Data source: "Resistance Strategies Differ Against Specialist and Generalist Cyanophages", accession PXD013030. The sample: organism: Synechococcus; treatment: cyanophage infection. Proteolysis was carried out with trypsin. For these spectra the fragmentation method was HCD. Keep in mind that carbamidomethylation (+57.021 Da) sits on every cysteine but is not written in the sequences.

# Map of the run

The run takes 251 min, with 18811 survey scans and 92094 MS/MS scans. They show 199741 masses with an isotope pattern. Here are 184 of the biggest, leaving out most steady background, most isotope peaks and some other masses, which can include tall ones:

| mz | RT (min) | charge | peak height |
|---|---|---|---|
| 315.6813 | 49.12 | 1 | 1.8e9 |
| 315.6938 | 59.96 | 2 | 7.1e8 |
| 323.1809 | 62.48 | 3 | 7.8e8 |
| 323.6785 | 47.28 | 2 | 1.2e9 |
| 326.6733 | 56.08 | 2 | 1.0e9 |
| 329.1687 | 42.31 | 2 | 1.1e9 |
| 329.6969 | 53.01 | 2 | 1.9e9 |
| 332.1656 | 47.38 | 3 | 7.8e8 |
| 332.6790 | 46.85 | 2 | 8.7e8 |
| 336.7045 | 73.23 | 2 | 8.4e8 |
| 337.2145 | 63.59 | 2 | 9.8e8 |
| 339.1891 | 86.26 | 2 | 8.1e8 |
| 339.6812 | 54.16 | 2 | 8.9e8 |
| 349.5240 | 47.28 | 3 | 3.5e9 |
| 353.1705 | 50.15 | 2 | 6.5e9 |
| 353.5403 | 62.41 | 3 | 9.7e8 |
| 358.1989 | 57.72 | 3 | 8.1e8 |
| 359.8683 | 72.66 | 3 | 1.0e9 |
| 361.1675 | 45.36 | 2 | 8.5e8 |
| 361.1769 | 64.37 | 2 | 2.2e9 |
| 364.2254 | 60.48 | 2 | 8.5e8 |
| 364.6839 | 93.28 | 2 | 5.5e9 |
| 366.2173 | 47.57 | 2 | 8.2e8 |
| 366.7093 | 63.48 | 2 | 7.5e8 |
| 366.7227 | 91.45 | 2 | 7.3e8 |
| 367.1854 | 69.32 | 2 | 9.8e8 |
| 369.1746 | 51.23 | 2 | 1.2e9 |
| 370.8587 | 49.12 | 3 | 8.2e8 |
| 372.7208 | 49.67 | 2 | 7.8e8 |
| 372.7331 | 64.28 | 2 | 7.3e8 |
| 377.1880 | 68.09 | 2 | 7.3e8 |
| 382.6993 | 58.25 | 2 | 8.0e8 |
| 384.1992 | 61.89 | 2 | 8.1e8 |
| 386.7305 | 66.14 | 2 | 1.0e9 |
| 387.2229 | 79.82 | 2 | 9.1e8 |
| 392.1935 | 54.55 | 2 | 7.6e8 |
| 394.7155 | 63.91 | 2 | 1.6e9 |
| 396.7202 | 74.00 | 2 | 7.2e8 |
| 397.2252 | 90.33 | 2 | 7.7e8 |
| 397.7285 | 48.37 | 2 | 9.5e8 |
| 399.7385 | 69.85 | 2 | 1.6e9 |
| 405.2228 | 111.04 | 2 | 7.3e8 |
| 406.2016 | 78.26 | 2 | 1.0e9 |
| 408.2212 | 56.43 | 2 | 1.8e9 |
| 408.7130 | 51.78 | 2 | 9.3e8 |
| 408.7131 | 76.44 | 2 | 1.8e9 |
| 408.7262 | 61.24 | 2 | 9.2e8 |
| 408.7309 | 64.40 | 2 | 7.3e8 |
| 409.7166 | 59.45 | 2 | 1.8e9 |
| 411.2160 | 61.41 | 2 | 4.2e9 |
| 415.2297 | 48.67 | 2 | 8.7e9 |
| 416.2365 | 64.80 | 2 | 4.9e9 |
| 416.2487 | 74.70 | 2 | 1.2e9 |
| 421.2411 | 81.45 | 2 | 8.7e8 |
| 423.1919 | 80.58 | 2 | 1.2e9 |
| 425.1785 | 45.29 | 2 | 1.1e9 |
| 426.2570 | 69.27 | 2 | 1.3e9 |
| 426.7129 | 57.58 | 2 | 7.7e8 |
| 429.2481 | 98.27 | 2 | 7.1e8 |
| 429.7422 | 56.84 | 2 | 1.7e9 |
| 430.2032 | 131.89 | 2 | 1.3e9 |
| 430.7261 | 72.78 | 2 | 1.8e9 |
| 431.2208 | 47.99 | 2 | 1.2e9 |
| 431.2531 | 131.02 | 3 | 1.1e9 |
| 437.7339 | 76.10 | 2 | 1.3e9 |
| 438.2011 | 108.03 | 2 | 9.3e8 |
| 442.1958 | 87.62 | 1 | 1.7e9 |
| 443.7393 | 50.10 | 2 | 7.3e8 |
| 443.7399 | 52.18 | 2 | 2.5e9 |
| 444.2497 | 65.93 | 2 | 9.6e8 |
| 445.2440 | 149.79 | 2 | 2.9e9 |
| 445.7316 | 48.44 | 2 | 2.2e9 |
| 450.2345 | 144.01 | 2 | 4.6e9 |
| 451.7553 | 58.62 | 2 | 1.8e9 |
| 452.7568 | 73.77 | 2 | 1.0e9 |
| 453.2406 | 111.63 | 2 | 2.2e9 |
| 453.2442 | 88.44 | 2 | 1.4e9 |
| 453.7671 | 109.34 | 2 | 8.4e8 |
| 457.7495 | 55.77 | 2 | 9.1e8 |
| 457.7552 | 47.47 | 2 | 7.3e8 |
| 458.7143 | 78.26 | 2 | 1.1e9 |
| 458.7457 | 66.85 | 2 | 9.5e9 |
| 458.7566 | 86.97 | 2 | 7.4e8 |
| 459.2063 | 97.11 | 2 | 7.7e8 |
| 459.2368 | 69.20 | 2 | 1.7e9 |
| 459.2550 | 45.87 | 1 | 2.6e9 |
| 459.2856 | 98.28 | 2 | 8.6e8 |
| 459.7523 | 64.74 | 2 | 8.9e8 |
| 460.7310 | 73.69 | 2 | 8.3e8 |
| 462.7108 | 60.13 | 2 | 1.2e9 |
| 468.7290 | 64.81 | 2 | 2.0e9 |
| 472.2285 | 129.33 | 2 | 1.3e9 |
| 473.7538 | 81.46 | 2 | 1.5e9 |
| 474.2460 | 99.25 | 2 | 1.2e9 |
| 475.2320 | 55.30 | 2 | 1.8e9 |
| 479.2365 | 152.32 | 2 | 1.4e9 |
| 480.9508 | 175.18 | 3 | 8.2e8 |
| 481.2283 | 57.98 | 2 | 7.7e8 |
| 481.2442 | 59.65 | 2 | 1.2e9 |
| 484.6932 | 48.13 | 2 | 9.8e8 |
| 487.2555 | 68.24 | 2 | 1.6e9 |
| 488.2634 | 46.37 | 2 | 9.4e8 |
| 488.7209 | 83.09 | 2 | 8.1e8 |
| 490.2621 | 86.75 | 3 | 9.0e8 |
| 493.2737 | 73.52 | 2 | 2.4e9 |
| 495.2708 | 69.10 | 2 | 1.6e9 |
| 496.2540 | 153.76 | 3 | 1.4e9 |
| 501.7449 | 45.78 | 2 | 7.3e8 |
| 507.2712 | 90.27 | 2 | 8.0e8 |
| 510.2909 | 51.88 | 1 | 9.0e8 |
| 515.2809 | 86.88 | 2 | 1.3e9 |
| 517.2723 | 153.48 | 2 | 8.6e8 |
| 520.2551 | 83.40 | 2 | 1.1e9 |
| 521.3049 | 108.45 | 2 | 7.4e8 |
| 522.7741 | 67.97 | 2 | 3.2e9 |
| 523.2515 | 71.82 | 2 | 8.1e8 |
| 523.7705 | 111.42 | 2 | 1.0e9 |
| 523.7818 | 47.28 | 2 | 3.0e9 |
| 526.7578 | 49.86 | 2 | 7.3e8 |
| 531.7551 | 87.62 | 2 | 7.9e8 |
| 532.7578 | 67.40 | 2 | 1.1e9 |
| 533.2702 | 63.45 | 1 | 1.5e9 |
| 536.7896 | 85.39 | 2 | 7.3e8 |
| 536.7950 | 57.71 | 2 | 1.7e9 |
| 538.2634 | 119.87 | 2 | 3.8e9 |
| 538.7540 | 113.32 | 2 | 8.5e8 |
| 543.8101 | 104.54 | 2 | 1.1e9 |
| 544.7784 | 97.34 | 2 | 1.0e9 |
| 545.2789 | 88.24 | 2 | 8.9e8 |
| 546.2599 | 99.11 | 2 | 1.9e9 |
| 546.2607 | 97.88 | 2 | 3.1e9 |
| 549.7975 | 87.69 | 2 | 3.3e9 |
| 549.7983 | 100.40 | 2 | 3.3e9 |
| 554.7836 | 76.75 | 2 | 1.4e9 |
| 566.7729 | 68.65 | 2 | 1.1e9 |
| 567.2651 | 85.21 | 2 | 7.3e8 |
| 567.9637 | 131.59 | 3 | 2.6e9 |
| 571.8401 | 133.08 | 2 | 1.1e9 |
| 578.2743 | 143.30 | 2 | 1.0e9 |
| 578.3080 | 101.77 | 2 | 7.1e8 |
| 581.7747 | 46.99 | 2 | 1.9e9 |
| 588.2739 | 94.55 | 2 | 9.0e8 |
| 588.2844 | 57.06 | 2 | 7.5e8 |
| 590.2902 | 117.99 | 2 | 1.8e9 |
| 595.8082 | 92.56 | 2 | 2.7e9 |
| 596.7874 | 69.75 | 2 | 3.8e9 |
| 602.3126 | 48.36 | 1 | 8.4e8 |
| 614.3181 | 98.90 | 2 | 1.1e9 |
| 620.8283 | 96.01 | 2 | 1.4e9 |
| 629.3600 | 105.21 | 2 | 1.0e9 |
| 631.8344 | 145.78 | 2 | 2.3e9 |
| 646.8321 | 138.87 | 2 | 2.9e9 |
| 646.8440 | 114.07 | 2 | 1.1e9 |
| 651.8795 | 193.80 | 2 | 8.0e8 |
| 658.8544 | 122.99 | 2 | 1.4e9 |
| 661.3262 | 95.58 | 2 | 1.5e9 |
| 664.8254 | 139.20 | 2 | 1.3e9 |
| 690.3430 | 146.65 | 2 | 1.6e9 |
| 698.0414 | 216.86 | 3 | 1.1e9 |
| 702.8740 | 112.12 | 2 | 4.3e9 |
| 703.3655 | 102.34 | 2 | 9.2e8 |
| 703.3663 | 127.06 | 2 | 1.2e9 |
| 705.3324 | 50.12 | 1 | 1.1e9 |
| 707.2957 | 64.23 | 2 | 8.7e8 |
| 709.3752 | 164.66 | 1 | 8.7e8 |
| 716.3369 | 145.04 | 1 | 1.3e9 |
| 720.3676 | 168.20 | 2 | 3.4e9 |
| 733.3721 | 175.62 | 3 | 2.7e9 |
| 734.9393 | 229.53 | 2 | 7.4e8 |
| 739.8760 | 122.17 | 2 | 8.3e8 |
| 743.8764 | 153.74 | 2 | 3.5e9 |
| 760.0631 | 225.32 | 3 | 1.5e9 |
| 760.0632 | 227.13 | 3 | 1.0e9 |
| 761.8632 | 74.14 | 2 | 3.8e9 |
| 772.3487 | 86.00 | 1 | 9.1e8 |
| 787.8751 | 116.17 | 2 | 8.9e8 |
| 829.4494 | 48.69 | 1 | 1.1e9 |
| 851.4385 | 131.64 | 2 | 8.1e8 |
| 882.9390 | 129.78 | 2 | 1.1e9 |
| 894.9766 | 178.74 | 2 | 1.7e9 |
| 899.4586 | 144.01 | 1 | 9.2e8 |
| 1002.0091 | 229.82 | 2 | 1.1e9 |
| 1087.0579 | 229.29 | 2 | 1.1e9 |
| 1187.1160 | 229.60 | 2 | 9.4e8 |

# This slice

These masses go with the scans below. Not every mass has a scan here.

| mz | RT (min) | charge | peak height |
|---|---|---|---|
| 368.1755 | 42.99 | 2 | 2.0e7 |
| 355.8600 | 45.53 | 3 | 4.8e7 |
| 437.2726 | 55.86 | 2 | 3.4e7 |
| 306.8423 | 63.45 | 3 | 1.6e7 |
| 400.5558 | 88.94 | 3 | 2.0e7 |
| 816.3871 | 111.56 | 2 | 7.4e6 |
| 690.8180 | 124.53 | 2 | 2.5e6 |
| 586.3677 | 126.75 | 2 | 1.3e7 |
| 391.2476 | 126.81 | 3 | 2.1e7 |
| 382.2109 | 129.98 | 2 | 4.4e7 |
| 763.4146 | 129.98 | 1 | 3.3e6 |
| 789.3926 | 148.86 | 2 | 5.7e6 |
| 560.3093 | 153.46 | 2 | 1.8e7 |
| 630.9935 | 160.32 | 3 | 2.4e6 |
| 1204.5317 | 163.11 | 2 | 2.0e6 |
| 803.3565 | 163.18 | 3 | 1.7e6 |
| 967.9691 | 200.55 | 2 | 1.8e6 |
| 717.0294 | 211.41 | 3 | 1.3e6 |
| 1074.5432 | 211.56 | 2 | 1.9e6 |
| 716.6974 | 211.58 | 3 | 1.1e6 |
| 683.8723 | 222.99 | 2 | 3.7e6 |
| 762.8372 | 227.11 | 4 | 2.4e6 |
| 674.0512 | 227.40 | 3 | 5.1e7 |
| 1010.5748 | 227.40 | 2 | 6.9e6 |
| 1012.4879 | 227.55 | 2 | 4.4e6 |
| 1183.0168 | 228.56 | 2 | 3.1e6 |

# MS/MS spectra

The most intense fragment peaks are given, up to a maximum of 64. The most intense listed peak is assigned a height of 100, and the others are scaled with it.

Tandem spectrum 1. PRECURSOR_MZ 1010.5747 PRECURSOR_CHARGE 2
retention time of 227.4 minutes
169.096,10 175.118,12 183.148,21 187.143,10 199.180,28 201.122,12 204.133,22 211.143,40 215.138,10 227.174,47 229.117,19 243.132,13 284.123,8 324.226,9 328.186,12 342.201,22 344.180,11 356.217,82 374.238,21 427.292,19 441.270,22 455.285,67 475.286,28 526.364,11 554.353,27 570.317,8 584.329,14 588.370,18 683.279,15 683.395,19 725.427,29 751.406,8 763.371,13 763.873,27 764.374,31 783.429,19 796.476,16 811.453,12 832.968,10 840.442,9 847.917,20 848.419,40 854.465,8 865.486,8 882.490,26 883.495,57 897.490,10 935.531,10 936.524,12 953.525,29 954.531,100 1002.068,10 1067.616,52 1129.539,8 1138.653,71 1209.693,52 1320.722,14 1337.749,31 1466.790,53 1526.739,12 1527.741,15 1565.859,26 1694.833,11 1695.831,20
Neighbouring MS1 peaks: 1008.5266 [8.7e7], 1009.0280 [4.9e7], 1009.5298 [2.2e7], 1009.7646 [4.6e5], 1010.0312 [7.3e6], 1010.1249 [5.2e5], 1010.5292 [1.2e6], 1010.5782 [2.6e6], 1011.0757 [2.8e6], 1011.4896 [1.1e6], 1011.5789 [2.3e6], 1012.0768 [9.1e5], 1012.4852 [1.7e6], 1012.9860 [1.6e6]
Interpreted peaks:
m/z 954.531: y10
m/z 356.217: b3
m/z 1138.653: y12
m/z 455.285: b4
m/z 883.495: y9
m/z 1466.790: y15
m/z 1067.616: y11
m/z 1209.693: y13
m/z 227.174: b2
m/z 1337.749: y14
m/z 953.525: b9
m/z 725.427: y7
m/z 475.286: y5
m/z 199.180: a2
m/z 554.353: b5
m/z 882.490: b8
m/z 1565.859: y16
m/z 204.133: y2
m/z 441.270: int(LEVV)
m/z 342.201: int(LEV)
m/z 374.238: y4
m/z 427.292: a4
m/z 229.117: int(EV)
m/z 783.429: y16++
m/z 683.395: b6
m/z 588.370: y6
m/z 1320.722: y14-NH3
m/z 243.132: int(LE)
m/z 201.122: int(EV-CO)
m/z 811.453: b7
m/z 328.186: int(EVV)
m/z 936.524: y10-H2O
m/z 215.138: int(LT)
m/z 897.490: y18++
m/z 187.143: int(LT-CO)
m/z 1002.068: parent-NH3++
m/z 832.968: y17++
m/z 865.486: y9-H2O
Match: LLEVVEQAAIASAHLTGLGK (prob. 0.99)

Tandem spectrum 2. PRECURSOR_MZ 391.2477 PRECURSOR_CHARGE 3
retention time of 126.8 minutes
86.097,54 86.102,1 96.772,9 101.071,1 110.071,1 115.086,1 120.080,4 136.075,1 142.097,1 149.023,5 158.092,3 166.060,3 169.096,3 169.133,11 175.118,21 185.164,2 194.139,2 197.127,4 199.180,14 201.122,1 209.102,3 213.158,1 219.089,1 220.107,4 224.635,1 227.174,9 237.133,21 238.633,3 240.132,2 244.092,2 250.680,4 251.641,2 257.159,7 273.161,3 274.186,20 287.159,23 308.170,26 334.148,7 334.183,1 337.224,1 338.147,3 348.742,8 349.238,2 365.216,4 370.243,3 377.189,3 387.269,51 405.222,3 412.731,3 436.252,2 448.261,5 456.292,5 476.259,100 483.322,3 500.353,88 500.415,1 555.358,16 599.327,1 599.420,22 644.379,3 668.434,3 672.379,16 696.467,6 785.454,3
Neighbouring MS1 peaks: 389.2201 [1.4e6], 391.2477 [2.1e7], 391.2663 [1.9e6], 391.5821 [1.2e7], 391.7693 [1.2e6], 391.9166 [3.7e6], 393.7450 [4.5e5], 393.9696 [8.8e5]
Interpreted peaks:
m/z 476.259: b5
m/z 500.353: y4
m/z 86.097: imm. L/I
m/z 387.269: y3
m/z 308.170: b3
m/z 287.159: b6++
m/z 599.420: y5
m/z 237.133: b2
m/z 175.118: y1
m/z 274.186: y2
m/z 672.379: b7
m/z 199.180: int(LL-CO)
m/z 169.133: int(PV-CO)
m/z 227.174: int(LL)
m/z 348.742: y6++
m/z 257.159: y2-NH3
m/z 696.467: y6
m/z 448.261: a5
m/z 365.216: int(PAPV)
m/z 197.127: int(PV)
m/z 250.680: y4++
m/z 209.102: int(HA)
m/z 370.243: y3-NH3
m/z 483.322: y4-NH3
m/z 158.092: y1-NH3
m/z 169.096: int(AP)
m/z 238.633: b5++
m/z 405.222: b4
m/z 377.189: int(HAPA)
m/z 194.139: y3++
m/z 185.164: int(VL-CO)
m/z 240.132: int(APA)
m/z 110.071: imm. H
m/z 213.158: int(VL)
Match: VHAPAPVLLVR (prob. 0.99)

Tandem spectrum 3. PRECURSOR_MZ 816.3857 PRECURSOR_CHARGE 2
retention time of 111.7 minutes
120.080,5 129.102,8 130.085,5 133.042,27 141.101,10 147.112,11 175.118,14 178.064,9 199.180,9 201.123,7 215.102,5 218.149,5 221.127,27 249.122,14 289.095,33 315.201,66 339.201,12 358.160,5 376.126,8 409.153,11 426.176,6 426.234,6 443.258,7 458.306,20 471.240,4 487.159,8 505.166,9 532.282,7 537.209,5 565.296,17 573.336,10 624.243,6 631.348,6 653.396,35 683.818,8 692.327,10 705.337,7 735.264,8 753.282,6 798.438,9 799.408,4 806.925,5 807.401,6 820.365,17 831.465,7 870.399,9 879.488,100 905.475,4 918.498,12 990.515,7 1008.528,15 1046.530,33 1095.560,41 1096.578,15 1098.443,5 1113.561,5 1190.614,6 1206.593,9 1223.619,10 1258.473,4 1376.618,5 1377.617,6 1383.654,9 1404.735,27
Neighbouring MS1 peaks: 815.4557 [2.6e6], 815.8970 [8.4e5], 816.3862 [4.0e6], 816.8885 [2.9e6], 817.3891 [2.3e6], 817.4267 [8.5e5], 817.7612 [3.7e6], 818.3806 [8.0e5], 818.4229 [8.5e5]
Interpreted peaks:
m/z 315.201: y3
m/z 1095.560: y10
m/z 653.396: y6
m/z 221.127: a2
m/z 133.042: imm. C(cam)
m/z 249.122: b2
m/z 339.201: int(PLQ)
m/z 147.112: y1
m/z 409.153: b3
m/z 1223.619: y11
m/z 692.327: y12++
m/z 1206.593: y11-NH3
m/z 1383.654: y12
m/z 129.102: y1-H2O
m/z 683.818: y12-NH3++
m/z 201.123: y2-NH3
m/z 443.258: y4
m/z 426.234: y4-NH3
m/z 218.149: y2
m/z 120.080: imm. F
m/z 130.085: y1-NH3
m/z 537.209: b4
Match: TFCQN[Deamidated]EPTPLQPAK (prob. 0.95)

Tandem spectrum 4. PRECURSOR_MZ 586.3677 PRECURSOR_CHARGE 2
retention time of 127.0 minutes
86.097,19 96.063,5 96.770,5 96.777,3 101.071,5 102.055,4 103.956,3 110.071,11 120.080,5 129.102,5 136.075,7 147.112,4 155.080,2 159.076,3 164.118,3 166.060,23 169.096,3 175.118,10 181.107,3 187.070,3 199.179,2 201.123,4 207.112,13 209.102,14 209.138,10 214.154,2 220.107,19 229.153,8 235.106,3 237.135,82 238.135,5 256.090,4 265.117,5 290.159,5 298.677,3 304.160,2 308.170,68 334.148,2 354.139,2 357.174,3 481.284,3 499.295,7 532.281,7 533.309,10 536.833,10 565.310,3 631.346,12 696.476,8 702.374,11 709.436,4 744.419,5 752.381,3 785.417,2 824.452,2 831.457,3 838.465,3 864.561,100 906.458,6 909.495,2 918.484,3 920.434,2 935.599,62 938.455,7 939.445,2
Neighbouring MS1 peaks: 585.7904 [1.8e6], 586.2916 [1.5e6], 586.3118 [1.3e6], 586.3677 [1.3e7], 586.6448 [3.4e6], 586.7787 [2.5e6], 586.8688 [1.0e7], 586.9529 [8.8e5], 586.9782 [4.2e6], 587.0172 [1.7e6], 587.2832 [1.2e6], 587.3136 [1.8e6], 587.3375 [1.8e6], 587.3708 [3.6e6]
Same neutral mass as scan 2, at another charge and at about the same time. Shared peaks include that scan's b2, b3, y1 and y6.
Interpreted peaks:
m/z 864.561: y8
m/z 237.135: b2
m/z 308.170: b3
m/z 935.599: y9
m/z 86.097: imm. L/I
m/z 209.102: int(HA)
m/z 110.071: imm. H
m/z 209.138: a2
m/z 175.118: y1
m/z 536.833: y10++
m/z 696.476: y6
m/z 290.159: b3-H2O
m/z 181.107: int(HA-CO)
m/z 169.096: int(AP)
Match: VHAPAPVLLVR (prob. 0.95)

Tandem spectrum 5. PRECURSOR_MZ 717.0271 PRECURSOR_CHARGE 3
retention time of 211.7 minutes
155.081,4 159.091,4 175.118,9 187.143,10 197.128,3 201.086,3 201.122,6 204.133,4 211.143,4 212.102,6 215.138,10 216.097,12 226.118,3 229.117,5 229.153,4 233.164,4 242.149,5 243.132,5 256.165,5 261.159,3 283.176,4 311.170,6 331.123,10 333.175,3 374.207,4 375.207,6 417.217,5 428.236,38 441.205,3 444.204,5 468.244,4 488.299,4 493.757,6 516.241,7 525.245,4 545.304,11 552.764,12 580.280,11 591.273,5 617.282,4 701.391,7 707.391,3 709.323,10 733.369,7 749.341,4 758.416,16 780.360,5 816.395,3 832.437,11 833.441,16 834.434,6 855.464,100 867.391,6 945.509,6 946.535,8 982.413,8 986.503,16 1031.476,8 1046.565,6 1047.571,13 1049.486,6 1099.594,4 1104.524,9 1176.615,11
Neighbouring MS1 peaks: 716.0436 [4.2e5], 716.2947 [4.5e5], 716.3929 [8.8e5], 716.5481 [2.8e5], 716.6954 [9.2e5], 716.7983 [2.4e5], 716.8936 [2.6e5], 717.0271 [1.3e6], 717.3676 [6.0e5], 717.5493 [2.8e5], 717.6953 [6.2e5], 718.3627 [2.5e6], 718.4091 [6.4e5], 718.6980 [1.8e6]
Interpreted peaks:
m/z 855.464: y9
m/z 428.236: y9++
m/z 986.503: y10
m/z 758.416: y8
m/z 545.304: y5
m/z 187.143: int(TL-CO)
m/z 215.138: int(TL)
m/z 175.118: y1
m/z 1031.476: b10-H2O
m/z 701.391: y7
m/z 311.170: int(PGGV)
m/z 1049.486: b10
m/z 493.757: y10++
m/z 212.102: int(PGG)
m/z 243.132: int(EI)
m/z 233.164: int(IF-CO)
m/z 1099.594: y11
m/z 155.081: int(PG)
m/z 261.159: int(IF)
m/z 197.128: int(PV)
m/z 201.086: int(AQ[Deamidated])
Match: SEEIFAAAQ[Deamidated]TLMPGGVSSPVR as its M+1 isotope (prob. 0.85)

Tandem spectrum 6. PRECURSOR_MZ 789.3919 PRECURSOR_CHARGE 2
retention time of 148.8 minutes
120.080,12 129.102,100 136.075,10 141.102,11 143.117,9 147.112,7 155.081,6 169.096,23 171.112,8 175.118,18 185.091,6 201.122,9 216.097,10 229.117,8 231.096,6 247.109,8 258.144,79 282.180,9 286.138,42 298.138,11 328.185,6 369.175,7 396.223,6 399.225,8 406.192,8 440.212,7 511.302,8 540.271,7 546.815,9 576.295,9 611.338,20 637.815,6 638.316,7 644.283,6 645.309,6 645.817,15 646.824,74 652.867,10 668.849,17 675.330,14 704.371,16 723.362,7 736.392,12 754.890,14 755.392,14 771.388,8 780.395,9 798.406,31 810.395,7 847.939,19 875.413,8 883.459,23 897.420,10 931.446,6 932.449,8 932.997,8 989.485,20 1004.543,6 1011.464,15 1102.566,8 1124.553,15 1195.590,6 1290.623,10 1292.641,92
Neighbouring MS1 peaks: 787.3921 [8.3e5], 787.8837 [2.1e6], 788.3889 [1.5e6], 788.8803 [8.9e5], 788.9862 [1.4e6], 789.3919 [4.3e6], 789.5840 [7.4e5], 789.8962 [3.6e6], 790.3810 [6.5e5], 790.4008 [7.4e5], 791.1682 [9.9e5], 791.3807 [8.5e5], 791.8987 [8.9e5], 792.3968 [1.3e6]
Interpreted peaks:
m/z 1292.641: y13
m/z 258.144: a3
m/z 646.824: y13++
m/z 286.138: b3
m/z 169.096: int(PA)
m/z 1011.464: y10
m/z 1124.553: y11
m/z 675.330: y14++
m/z 120.080: imm. F
m/z 141.102: int(PA-CO)
m/z 897.420: y9
m/z 143.117: int(GL-CO)
m/z 282.180: int(PAL)
m/z 201.122: a2
m/z 576.295: y6
m/z 171.112: int(GL)
m/z 406.192: y4
m/z 229.117: b2
m/z 440.212: y9-H2O++
m/z 723.362: y7
m/z 638.316: y13-NH3++
m/z 810.395: y8
m/z 1195.590: y12
m/z 155.081: int(GP)
m/z 637.815: y13-H2O++
m/z 396.223: int(PALN)
Match: EVGPALNSSFGLGSKD (prob. 0.75)

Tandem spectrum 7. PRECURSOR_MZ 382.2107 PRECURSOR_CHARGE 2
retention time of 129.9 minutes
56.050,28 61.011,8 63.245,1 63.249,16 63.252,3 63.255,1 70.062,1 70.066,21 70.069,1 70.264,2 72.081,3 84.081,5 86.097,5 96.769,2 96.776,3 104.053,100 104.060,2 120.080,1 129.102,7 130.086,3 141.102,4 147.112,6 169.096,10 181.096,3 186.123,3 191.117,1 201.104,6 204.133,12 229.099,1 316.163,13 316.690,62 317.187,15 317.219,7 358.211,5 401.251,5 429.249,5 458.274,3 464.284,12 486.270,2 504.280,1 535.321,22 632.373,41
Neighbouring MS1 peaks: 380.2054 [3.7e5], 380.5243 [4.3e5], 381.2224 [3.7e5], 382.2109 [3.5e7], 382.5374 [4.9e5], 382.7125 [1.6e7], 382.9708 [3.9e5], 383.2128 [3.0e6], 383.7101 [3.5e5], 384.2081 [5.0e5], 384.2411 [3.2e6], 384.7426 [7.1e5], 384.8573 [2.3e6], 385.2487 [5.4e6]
Interpreted peaks:
m/z 104.053: imm. M
m/z 316.690: y6++
m/z 632.373: y6
m/z 535.321: y5
m/z 70.066: imm. P
m/z 316.163: int(PAF)
m/z 464.284: y4
m/z 204.133: y2
m/z 169.096: int(PA)
m/z 129.102: y1-H2O
m/z 317.219: y3
m/z 147.112: y1
m/z 201.104: a2
m/z 429.249: int(PAFL)
m/z 84.081: imm. K-NH3
m/z 86.097: imm. L/I
m/z 141.102: int(PA-CO)
m/z 130.086: y1-NH3
m/z 186.123: y2-H2O
m/z 486.270: int(PAFLG)
m/z 120.080: imm. F
m/z 229.099: b2
Match: MPAFLGK (prob. 0.99)

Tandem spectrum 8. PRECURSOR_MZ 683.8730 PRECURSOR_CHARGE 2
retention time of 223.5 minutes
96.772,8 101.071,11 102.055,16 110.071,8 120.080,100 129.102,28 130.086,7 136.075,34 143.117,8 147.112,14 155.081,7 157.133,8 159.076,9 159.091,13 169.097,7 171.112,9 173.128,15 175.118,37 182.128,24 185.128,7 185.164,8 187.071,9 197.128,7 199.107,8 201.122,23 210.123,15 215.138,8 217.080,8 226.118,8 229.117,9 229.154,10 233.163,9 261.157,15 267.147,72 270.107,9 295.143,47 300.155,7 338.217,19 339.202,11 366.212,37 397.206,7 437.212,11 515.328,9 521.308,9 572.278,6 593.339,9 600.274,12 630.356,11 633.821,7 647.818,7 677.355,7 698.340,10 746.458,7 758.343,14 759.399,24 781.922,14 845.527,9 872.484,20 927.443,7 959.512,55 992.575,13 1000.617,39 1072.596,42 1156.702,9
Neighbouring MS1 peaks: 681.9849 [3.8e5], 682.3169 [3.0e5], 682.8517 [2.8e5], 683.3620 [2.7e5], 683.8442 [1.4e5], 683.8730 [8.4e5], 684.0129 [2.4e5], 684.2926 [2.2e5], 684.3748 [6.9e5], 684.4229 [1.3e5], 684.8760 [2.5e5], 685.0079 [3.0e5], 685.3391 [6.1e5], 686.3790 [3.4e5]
Interpreted peaks:
m/z 120.080: imm. F
m/z 267.147: a2
m/z 959.512: y8
m/z 295.143: b2
m/z 1072.596: y9
m/z 175.118: y1
m/z 759.399: y6
m/z 872.484: y7
m/z 102.055: imm. E
m/z 630.356: y5
m/z 515.328: y4
Match: FFLSLEDNLLR (prob. 0.99)

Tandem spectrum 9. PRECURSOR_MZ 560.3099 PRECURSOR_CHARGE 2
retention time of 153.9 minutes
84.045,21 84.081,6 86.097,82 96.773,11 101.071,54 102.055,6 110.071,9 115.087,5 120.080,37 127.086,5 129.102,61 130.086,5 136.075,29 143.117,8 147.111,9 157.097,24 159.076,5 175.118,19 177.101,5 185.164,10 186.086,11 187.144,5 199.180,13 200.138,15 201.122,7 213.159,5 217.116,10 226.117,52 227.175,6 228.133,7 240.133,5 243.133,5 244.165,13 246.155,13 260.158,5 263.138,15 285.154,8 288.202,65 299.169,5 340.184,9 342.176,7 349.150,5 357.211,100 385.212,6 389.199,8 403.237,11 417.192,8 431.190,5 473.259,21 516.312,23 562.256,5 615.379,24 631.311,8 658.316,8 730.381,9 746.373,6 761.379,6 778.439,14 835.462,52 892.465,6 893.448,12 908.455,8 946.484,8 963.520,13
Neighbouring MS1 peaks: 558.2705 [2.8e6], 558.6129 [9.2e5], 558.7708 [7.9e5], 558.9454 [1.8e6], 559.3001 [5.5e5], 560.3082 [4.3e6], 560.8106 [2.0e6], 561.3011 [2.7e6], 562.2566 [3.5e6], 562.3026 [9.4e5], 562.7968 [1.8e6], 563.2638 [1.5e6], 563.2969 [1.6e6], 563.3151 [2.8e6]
Interpreted peaks:
m/z 86.097: imm. L/I
m/z 288.202: y2
m/z 129.102: a2
m/z 101.071: imm. Q
m/z 835.462: y7
m/z 136.075: imm. Y
m/z 615.379: y5
m/z 157.097: b2
m/z 516.312: y4
m/z 473.259: y8-H2O++
m/z 84.045: imm. Q-NH3
m/z 175.118: y1
m/z 263.138: int(YV)
m/z 200.138: int(VQ-CO)
m/z 778.439: y6
m/z 963.520: y8
m/z 186.086: int(QG)
m/z 185.164: int(VL-CO)
m/z 285.154: b3
m/z 228.133: int(VQ)
m/z 342.176: b4
m/z 349.150: int(QGY)
m/z 213.159: int(VL)
Match: GVQGYVLDLR (prob. 0.99)

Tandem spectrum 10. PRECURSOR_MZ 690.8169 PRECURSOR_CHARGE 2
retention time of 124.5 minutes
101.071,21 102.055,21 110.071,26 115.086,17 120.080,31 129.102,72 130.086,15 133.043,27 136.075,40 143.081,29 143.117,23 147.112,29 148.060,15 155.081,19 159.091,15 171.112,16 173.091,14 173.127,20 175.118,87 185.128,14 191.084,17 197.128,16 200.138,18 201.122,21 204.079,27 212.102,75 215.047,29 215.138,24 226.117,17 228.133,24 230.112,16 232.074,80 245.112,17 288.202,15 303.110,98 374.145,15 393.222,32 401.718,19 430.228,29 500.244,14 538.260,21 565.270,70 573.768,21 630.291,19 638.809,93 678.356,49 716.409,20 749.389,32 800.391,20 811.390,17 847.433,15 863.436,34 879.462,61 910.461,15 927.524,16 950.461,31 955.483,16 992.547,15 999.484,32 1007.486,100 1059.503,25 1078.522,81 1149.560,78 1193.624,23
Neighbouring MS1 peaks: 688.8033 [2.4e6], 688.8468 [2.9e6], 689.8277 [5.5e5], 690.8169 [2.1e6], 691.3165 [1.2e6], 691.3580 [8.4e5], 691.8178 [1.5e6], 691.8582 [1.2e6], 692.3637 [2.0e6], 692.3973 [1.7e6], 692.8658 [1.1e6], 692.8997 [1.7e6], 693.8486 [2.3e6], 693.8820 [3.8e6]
Interpreted peaks:
m/z 1007.486: y10
m/z 303.110: b3
m/z 175.118: y1
m/z 1078.522: y11
m/z 232.074: b2
m/z 1149.560: y12
m/z 565.270: y5
m/z 678.356: y6
m/z 863.436: y8
m/z 393.222: y3
m/z 749.389: y7
m/z 120.080: imm. F
m/z 950.461: y9
m/z 143.081: int(AA)
m/z 133.043: imm. C(cam)
m/z 204.079: a2
m/z 143.117: int(IG-CO)
m/z 115.086: int(AA-CO)
m/z 171.112: int(IG)
m/z 374.145: b4
m/z 185.128: int(AI)
Match: ACAAGSNAIGDAFR (prob. 0.99)

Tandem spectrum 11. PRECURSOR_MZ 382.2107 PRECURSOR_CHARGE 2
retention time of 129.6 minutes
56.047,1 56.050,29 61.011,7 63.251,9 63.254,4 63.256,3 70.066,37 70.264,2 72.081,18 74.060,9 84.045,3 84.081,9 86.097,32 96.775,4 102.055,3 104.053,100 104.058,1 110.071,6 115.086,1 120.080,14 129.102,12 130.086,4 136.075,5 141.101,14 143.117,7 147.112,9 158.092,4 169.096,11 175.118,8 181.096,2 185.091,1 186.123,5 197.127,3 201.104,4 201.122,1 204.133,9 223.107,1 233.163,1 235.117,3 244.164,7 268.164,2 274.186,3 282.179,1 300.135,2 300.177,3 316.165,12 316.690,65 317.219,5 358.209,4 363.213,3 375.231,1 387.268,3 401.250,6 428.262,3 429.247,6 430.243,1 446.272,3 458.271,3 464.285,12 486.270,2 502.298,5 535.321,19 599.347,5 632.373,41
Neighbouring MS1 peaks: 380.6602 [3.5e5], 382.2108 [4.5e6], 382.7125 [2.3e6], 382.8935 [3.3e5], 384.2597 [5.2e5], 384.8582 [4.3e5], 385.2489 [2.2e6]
The same precursor as scan 7 and at about the same time. Recurring here: scan 7's y1, y2, y3, y4, y5, y6 and y6++.
Interpreted peaks:
m/z 104.053: imm. M
m/z 316.690: y6++
m/z 632.373: y6
m/z 70.066: imm. P
m/z 86.097: imm. L/I
m/z 535.321: y5
m/z 120.080: imm. F
m/z 141.101: int(PA-CO)
m/z 464.285: y4
m/z 316.165: int(PAF)
m/z 129.102: y1-H2O
m/z 169.096: int(PA)
m/z 147.112: y1
m/z 204.133: y2
m/z 84.081: imm. K-NH3
m/z 429.247: int(PAFL)
m/z 317.219: y3
m/z 186.123: y2-H2O
m/z 201.104: a2
m/z 130.086: y1-NH3
m/z 446.272: y4-H2O
m/z 486.270: int(PAFLG)
m/z 268.164: y5++
m/z 300.135: b3
Match: MPAFLGK (prob. 0.99)

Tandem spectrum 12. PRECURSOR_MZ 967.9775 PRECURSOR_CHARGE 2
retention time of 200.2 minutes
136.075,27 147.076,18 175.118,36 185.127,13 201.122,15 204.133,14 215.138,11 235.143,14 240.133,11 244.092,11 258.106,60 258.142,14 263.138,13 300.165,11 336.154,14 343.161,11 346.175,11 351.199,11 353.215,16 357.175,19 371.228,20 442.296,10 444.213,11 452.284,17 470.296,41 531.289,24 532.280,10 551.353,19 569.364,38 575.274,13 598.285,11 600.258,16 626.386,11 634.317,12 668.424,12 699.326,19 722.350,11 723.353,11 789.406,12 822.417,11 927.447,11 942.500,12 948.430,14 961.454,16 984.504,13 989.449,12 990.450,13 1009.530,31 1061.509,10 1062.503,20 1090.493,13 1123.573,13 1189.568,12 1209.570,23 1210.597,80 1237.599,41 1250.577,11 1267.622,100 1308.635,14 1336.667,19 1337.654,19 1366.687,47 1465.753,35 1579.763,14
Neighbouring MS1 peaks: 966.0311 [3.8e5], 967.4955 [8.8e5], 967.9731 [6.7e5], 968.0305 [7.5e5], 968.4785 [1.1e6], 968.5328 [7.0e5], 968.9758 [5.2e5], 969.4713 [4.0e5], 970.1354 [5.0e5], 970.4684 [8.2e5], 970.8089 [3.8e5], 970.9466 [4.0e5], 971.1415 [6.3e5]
Interpreted peaks:
m/z 175.118: y1
m/z 136.075: imm. Y
m/z 1209.570: y11
m/z 1062.503: y10
m/z 961.454: y9
m/z 789.406: y7
Match: YITYAIFTGDASVLEDR as its M+1 isotope (prob. 0.80)

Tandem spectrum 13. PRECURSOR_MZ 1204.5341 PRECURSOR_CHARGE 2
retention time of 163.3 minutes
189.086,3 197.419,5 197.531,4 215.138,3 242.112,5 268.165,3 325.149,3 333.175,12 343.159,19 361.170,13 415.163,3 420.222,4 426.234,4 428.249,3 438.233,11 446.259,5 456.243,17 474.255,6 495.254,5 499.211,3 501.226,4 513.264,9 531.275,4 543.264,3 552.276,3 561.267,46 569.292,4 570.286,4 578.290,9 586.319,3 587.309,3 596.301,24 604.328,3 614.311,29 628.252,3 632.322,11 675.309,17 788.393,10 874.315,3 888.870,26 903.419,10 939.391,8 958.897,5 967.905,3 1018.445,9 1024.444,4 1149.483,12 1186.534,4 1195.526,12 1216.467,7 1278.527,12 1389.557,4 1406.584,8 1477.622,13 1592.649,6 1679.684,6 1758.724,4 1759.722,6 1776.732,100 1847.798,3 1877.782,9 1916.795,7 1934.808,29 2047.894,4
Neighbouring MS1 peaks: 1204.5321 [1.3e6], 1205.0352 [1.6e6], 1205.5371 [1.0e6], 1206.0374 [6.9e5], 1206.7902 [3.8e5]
Interpreted peaks:
m/z 1776.732: y16
m/z 614.311: b7-H2O
m/z 1934.808: y18
m/z 888.870: y16++
m/z 343.159: b4-H2O
m/z 675.309: y6
m/z 456.243: b5-H2O
m/z 361.170: b4
m/z 1477.622: y13
m/z 1278.527: y11
m/z 333.175: a4
m/z 1195.526: parent-H2O++
m/z 1149.483: y10
m/z 632.322: b7
m/z 788.393: y7
m/z 903.419: y8
m/z 1018.445: y9
m/z 513.264: b6-H2O
m/z 1877.782: y17
m/z 939.391: y17++
m/z 1406.584: y12
m/z 1916.795: y18-H2O
m/z 1679.684: y15
m/z 1592.649: y14
m/z 1759.722: y16-NH3
m/z 474.255: b5
m/z 242.112: b3-H2O
m/z 958.897: y18-H2O++
m/z 531.275: b6
m/z 1758.724: y16-H2O
m/z 2047.894: y19
m/z 1389.557: y12-NH3
m/z 1024.444: y19++
m/z 628.252: int(PSDAQE)
m/z 499.211: int(PSDAQ)
m/z 967.905: y18++
m/z 543.264: y5-H2O
m/z 1847.798: b18
m/z 189.086: b2
m/z 215.138: int(TL)
Match: STATLGTPSDAQEMDDLNPSTEK (prob. 0.99)

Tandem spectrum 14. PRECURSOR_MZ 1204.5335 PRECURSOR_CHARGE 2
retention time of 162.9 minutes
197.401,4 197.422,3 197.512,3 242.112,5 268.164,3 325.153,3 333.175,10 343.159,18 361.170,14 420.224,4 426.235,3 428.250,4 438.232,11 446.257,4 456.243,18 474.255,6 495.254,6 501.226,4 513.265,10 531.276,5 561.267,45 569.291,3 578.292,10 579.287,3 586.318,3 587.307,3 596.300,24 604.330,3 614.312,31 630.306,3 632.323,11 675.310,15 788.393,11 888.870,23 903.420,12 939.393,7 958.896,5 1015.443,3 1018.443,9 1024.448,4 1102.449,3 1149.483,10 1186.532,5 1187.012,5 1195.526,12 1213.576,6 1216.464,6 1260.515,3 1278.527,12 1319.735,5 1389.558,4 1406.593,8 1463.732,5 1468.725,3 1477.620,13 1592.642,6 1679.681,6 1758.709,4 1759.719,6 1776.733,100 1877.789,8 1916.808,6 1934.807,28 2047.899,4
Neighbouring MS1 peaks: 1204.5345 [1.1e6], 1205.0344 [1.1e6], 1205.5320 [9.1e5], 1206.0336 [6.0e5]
The same precursor as scan 13 and at about the same time. The peaks in common include that scan's y15, y16, y16++, y17, y17++, y18, y19 and y19++.
Interpreted peaks:
m/z 1776.733: y16
m/z 614.312: b7-H2O
m/z 1934.807: y18
m/z 888.870: y16++
m/z 343.159: b4-H2O
m/z 456.243: b5-H2O
m/z 675.310: y6
m/z 361.170: b4
m/z 1477.620: y13
m/z 1278.527: y11
m/z 1195.526: parent-H2O++
m/z 903.420: y8
m/z 788.393: y7
m/z 632.323: b7
m/z 333.175: a4
m/z 1149.483: y10
m/z 513.265: b6-H2O
m/z 1018.443: y9
m/z 1877.789: y17
m/z 1406.593: y12
m/z 939.393: y17++
m/z 474.255: b5
m/z 1916.808: y18-H2O
m/z 1679.681: y15
m/z 1759.719: y16-NH3
m/z 1592.642: y14
m/z 242.112: b3-H2O
m/z 958.896: y18-H2O++
m/z 531.276: b6
m/z 446.257: a5
m/z 1389.558: y12-NH3
m/z 1024.448: y19++
m/z 1758.709: y16-H2O
m/z 2047.899: y19
m/z 1015.443: y19-H2O++
m/z 1260.515: y11-H2O
Match: STATLGTPSDAQEMDDLNPSTEK (prob. 0.90)

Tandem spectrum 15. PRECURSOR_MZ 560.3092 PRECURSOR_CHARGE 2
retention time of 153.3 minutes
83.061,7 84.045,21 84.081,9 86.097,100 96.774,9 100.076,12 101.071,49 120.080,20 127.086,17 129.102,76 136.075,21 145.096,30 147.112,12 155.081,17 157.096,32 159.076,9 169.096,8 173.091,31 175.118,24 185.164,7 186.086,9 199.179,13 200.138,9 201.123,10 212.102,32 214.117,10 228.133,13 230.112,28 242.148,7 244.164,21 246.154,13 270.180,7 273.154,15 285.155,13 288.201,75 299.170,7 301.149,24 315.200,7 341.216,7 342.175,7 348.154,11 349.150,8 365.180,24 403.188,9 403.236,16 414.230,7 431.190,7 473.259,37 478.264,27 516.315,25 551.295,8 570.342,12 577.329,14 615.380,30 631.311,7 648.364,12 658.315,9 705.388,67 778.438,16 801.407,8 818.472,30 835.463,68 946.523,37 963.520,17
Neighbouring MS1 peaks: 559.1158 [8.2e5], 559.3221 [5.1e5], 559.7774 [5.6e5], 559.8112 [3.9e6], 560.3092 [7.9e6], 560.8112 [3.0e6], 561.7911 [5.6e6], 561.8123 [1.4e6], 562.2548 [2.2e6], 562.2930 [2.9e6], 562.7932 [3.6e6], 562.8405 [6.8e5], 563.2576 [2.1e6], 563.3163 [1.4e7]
The same precursor as scan 9. The peaks in common include scan 9's b4, y1, y2, y4, y5, y6, y7 and y8.
Interpreted peaks:
m/z 86.097: imm. L/I
m/z 129.102: a2
m/z 288.201: y2
m/z 835.463: y7
m/z 101.071: imm. Q
m/z 473.259: y8-H2O++
m/z 157.096: b2
m/z 615.380: y5
m/z 516.315: y4
m/z 175.118: y1
m/z 84.045: imm. Q-NH3
m/z 136.075: imm. Y
m/z 963.520: y8
m/z 778.438: y6
m/z 228.133: int(VQ)
m/z 285.155: b3
m/z 186.086: int(QG)
m/z 200.138: int(VQ-CO)
m/z 349.150: int(QGY)
m/z 342.175: b4
Match: GVQGYVLDLR (prob. 0.99)

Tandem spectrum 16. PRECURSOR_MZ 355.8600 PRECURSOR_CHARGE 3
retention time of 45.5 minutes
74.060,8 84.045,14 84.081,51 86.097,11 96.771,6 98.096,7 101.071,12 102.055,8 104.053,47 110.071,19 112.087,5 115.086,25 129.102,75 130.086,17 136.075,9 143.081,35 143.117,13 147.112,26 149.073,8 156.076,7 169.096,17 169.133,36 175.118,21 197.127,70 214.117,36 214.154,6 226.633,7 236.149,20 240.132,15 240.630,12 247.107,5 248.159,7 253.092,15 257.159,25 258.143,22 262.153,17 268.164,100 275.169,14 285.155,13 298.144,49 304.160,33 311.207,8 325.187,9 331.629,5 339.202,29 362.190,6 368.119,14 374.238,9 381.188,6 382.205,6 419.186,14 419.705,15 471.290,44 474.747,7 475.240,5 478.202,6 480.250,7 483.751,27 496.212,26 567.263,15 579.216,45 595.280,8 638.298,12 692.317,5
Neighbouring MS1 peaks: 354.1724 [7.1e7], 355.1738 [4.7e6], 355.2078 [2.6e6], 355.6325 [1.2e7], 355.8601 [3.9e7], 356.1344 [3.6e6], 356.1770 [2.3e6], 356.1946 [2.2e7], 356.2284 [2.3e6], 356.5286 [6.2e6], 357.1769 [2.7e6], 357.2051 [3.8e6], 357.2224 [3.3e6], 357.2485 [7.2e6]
Interpreted peaks:
m/z 129.102: y1-H2O
m/z 84.081: imm. K-NH3
m/z 298.144: b5++
m/z 471.290: y4
m/z 483.751: y8++
m/z 147.112: y1
m/z 496.212: int(KDHD)
m/z 257.159: y2-H2O
m/z 258.143: y2-NH3
m/z 236.149: y4++
m/z 110.071: imm. H
m/z 130.086: y1-NH3
m/z 419.705: y7++
m/z 84.045: imm. Q-NH3
m/z 275.169: y2
m/z 368.119: int(DHD)
m/z 101.071: imm. Q
m/z 240.630: b4++
m/z 374.238: y3
m/z 325.187: b3-H2O
m/z 595.280: b5
m/z 74.060: y1++
m/z 480.250: b4
m/z 474.747: y8-H2O++
m/z 362.190: y6++
m/z 381.188: int(KDH)
m/z 475.240: y8-NH3++
Match: VKDHDPVQK (prob. 0.99)

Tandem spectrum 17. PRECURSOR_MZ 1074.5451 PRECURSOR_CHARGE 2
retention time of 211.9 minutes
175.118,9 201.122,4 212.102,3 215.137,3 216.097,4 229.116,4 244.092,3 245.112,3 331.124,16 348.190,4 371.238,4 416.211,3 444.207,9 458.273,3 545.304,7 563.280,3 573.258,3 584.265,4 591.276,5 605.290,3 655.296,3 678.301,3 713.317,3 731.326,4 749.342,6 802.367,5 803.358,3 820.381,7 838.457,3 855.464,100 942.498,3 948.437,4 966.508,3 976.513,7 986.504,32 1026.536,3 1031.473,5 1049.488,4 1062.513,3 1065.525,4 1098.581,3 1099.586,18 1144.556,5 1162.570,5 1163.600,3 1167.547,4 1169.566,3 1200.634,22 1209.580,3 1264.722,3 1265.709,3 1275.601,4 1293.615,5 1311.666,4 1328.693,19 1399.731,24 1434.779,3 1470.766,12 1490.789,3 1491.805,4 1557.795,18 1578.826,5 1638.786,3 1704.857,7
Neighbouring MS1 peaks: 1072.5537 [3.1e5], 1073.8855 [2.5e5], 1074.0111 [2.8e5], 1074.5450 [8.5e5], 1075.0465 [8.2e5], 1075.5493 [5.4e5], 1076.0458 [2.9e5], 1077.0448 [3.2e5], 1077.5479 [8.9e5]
Interpreted peaks:
m/z 855.464: y9
m/z 986.504: y10
m/z 1399.731: y14
m/z 1200.634: y12
m/z 1328.693: y13
m/z 1099.586: y11
m/z 1470.766: y15
m/z 175.118: y1
m/z 545.304: y5
m/z 1144.556: b11-NH3
m/z 1031.473: b10-NH3
m/z 371.238: y3
m/z 1065.525: parent-NH3++
m/z 1311.666: y13-NH3
m/z 212.102: int(PGG)
m/z 458.273: y4
m/z 215.137: int(TL)
Match: SEEIFAAAQTLMPGGVSSPVR as its M+1 isotope (prob. 0.99)

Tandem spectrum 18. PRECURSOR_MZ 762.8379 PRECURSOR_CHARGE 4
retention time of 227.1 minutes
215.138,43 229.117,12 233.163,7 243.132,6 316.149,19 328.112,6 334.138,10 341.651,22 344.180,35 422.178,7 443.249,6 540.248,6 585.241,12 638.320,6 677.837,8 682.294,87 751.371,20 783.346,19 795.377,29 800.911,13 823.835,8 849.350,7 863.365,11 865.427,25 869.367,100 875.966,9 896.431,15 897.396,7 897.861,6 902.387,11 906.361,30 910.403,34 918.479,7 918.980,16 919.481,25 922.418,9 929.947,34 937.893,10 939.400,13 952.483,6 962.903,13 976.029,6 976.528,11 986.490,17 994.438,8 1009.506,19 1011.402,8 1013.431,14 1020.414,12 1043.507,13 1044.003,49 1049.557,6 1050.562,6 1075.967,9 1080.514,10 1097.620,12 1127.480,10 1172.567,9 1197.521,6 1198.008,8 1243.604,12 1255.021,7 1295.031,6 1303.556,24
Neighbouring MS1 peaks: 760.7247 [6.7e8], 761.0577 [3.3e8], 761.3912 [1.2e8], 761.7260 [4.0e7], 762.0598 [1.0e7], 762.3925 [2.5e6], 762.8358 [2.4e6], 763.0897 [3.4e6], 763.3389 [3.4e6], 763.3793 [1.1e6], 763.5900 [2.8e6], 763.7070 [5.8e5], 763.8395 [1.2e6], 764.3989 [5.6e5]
Interpreted peaks:
m/z 682.294: y5
m/z 215.138: b2
m/z 344.180: b3
m/z 910.403: y7
m/z 795.377: y6
m/z 1303.556: y22++
m/z 341.651: y5++
m/z 585.241: y4
m/z 937.893: y16++
m/z 1080.514: y9
m/z 1075.967: y18++
m/z 994.438: y17++
m/z 823.835: y14++
m/z 422.178: y3
m/z 1255.021: y21++
m/z 1295.031: y22-NH3++
m/z 328.112: int(PDD)
m/z 443.249: b4
Match: TIEVPDDQYILDAAEEQGIDLPYSCR with a calcium ion in place of two protons (+37.947 Da); the site is not settled (prob. 0.90)

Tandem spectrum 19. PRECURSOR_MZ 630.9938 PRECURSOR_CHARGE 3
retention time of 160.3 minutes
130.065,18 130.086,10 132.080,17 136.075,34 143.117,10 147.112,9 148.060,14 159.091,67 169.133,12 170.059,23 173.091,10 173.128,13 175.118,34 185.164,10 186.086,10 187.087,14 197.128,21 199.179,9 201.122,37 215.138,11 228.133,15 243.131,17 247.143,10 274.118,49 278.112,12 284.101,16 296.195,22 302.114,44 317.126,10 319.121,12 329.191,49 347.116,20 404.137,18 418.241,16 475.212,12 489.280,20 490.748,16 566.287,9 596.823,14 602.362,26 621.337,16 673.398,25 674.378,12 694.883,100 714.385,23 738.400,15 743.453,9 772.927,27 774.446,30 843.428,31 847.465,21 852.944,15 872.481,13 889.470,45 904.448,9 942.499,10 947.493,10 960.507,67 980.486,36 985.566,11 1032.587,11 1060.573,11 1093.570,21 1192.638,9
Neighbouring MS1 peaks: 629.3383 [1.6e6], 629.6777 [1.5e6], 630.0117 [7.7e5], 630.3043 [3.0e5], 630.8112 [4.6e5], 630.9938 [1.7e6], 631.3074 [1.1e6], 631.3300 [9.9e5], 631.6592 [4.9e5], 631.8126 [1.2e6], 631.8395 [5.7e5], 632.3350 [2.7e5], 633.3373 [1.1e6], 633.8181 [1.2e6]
Interpreted peaks:
m/z 694.883: y13++
m/z 159.091: imm. W
m/z 329.191: y3
m/z 980.486: y9
m/z 175.118: y1
m/z 843.428: y8
m/z 772.927: y15++
m/z 714.385: y7
m/z 296.195: int(VPV)
m/z 1093.570: y10
m/z 347.116: b2
m/z 404.137: b3
m/z 490.748: y9++
m/z 852.944: y16++
m/z 596.823: y11++
m/z 319.121: a2
m/z 317.126: int(CGV)
m/z 1192.638: y11
Match: WCGVPVVLHESNAIPGR (prob. 0.99)

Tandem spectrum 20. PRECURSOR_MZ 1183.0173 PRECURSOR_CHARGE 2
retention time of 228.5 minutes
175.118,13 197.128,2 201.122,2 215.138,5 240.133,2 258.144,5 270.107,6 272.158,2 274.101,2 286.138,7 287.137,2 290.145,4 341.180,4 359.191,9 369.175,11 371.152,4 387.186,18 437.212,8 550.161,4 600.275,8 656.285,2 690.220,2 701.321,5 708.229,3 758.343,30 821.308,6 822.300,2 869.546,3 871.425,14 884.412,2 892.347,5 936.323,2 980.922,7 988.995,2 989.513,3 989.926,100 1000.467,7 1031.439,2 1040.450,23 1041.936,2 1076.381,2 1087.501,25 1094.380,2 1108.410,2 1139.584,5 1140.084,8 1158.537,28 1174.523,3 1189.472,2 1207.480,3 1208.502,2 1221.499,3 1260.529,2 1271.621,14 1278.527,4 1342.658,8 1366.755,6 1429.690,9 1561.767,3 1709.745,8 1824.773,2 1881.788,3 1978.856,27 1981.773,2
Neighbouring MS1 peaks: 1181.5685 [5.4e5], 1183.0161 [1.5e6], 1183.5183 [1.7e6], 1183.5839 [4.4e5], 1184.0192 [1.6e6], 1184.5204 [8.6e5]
Interpreted peaks: no ion series assigned
Match: unidentified

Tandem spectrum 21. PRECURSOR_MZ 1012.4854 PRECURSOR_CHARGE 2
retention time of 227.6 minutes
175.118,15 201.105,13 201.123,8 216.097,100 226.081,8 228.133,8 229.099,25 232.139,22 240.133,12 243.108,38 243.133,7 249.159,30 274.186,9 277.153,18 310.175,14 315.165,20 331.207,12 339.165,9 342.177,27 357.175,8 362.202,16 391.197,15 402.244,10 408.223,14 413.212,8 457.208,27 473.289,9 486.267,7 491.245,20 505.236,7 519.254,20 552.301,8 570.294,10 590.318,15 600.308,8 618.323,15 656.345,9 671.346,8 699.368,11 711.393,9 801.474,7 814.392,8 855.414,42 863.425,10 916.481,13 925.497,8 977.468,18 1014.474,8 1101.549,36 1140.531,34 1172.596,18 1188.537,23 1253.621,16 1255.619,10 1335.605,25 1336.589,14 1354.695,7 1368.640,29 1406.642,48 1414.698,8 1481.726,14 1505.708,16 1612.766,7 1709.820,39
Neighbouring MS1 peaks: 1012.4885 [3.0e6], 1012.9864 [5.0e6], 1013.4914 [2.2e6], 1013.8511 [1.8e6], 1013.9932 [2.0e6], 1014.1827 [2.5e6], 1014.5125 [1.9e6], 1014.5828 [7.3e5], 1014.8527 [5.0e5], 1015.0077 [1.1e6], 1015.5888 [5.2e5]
Interpreted peaks:
m/z 1406.642: y12
m/z 249.159: a2
m/z 342.177: int(NQV)
m/z 1335.605: y11
m/z 1188.537: y10
m/z 519.254: b4
m/z 277.153: b2
m/z 1505.708: y13
m/z 618.323: b5
m/z 391.197: b3
m/z 310.175: y2
m/z 699.368: y5
m/z 671.346: b6-H2O
m/z 413.212: int(NQVA)
m/z 552.301: y4
m/z 1014.474: y8
m/z 600.308: b5-H2O
m/z 814.392: y6
Match: YINQVAFSSAEDFLEKY (prob. 0.98)

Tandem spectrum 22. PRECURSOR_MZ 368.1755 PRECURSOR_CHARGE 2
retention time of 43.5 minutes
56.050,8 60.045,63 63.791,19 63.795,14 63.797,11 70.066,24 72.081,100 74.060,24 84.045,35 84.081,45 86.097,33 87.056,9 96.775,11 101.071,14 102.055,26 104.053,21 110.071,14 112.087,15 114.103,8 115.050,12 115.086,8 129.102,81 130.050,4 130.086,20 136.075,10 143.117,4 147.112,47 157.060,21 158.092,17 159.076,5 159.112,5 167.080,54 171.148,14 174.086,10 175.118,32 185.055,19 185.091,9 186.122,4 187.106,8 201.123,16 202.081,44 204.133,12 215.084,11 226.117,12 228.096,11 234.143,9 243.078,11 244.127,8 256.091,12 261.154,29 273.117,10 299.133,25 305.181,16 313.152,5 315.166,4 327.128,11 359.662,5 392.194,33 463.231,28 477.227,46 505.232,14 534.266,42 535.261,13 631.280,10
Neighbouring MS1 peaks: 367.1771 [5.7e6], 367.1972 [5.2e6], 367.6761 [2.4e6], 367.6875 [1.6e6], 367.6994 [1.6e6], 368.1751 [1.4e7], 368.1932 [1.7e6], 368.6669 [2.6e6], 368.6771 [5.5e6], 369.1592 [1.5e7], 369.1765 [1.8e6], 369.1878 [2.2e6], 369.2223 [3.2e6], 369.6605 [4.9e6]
Interpreted peaks:
m/z 129.102: y1-H2O
m/z 60.045: a1
m/z 147.112: y1
m/z 84.081: imm. K-NH3
m/z 202.081: b2
m/z 534.266: y5
m/z 392.194: y3
m/z 261.154: y2
m/z 463.231: y4
m/z 104.053: imm. M
m/z 130.086: y1-NH3
m/z 185.055: b2-NH3
m/z 256.091: b3-NH3
m/z 327.128: b4-NH3
m/z 631.280: y6-NH3
m/z 273.117: b3
m/z 174.086: a2
m/z 87.056: imm. N
m/z 244.127: y2-NH3
m/z 359.662: parent-NH3++
Match: SNAAMNK (prob. 0.99)

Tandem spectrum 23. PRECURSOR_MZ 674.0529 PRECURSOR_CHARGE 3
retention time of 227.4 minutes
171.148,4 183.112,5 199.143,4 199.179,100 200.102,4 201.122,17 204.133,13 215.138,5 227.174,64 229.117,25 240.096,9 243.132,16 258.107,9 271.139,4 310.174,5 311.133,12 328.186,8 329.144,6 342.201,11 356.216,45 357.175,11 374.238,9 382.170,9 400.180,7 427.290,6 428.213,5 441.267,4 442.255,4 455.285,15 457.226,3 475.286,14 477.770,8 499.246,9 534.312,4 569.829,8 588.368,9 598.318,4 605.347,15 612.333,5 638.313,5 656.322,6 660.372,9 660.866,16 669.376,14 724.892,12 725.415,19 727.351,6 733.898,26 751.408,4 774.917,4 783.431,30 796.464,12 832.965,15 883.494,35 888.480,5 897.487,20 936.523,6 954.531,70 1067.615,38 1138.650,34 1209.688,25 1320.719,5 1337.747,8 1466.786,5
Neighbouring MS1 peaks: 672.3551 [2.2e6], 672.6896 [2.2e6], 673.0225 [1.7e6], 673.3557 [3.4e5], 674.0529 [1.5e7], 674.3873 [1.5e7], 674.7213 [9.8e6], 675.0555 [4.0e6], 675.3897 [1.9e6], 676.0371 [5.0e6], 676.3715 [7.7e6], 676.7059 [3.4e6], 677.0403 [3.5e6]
The same neutral mass as scan 1, in a different charge state and at about the same time. Recurring here: that scan's y11, y12, y13, y14, y15, y16++, y17++ and y18++.
Interpreted peaks:
m/z 199.179: a2
m/z 954.531: y10
m/z 227.174: b2
m/z 356.216: b3
m/z 1067.615: y11
m/z 883.494: y9
m/z 1138.650: y12
m/z 783.431: y16++
m/z 733.898: y15++
m/z 229.117: int(EV)
m/z 1209.688: y13
m/z 897.487: y18++
m/z 201.122: int(EV-CO)
m/z 660.866: y14-NH3++
m/z 243.132: int(LE)
m/z 832.965: y17++
m/z 455.285: b4
m/z 605.347: y13++
m/z 475.286: y5
m/z 669.376: y14++
m/z 204.133: y2
m/z 724.892: y15-H2O++
m/z 311.133: int(EQA-H2O)
m/z 796.464: y8
m/z 342.201: int(LEV)
m/z 357.175: int(VEQ)
m/z 258.107: int(EQ)
m/z 660.372: y14-H2O++
m/z 374.238: y4
m/z 588.368: y6
m/z 240.096: int(EQ-H2O)
m/z 1337.747: y14
m/z 477.770: y10++
m/z 328.186: int(EVV)
m/z 569.829: y12++
m/z 400.180: int(EQAA)
m/z 427.290: a4
m/z 329.144: int(EQA)
m/z 936.523: y10-H2O
m/z 310.174: int(EVV-H2O)
m/z 428.213: int(VEQA)
m/z 215.138: int(LT)
m/z 1466.786: y15
m/z 1320.719: y14-NH3
m/z 888.480: y18-H2O++
m/z 534.312: y11++
m/z 441.267: int(LEVV)
m/z 271.139: int(QAA)
m/z 171.148: int(VV-CO)
m/z 199.143: int(VV)
m/z 774.917: y16-NH3++
m/z 200.102: int(QA)
m/z 442.255: y9++
m/z 457.226: int(EVVE)
Match: LLEVVEQAAIASAHLTGLGK (prob. 0.99)

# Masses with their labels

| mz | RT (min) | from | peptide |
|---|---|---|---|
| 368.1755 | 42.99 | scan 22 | SNAAMNK |
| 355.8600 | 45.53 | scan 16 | VKDHDPVQK |
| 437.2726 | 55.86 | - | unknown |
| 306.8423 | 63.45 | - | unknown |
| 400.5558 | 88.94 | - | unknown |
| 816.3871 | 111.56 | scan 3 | TFCQN[Deamidated]EPTPLQPAK |
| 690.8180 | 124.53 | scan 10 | ACAAGSNAIGDAFR |
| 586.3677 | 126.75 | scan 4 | VHAPAPVLLVR |
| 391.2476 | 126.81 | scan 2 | VHAPAPVLLVR |
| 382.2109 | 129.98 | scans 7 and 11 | MPAFLGK |
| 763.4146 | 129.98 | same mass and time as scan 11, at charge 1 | MPAFLGK |
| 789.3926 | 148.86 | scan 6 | EVGPALNSSFGLGSKD (uncertain) |
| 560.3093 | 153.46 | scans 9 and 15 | GVQGYVLDLR |
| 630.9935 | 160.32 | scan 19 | WCGVPVVLHESNAIPGR |
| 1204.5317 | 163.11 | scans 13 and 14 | STATLGTPSDAQEMDDLNPSTEK |
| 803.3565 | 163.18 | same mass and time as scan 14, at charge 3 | STATLGTPSDAQEMDDLNPSTEK |
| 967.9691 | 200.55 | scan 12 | YITYAIFTGDASVLEDR as its M+1 isotope (uncertain) |
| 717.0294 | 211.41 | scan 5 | SEEIFAAAQ[Deamidated]TLMPGGVSSPVR as its M+1 isotope |
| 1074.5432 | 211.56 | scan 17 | SEEIFAAAQTLMPGGVSSPVR as its M+1 isotope |
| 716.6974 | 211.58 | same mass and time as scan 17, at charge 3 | SEEIFAAAQTLMPGGVSSPVR as its M+1 isotope |
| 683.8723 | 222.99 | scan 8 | FFLSLEDNLLR |
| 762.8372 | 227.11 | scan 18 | TIEVPDDQYILDAAEEQGIDLPYSCR + a calcium ion in place of two protons (+37.947 Da) (site open) |
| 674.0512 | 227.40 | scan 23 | LLEVVEQAAIASAHLTGLGK |
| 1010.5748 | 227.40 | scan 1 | LLEVVEQAAIASAHLTGLGK |
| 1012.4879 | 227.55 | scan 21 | YINQVAFSSAEDFLEKY |
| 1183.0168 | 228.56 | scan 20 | unknown |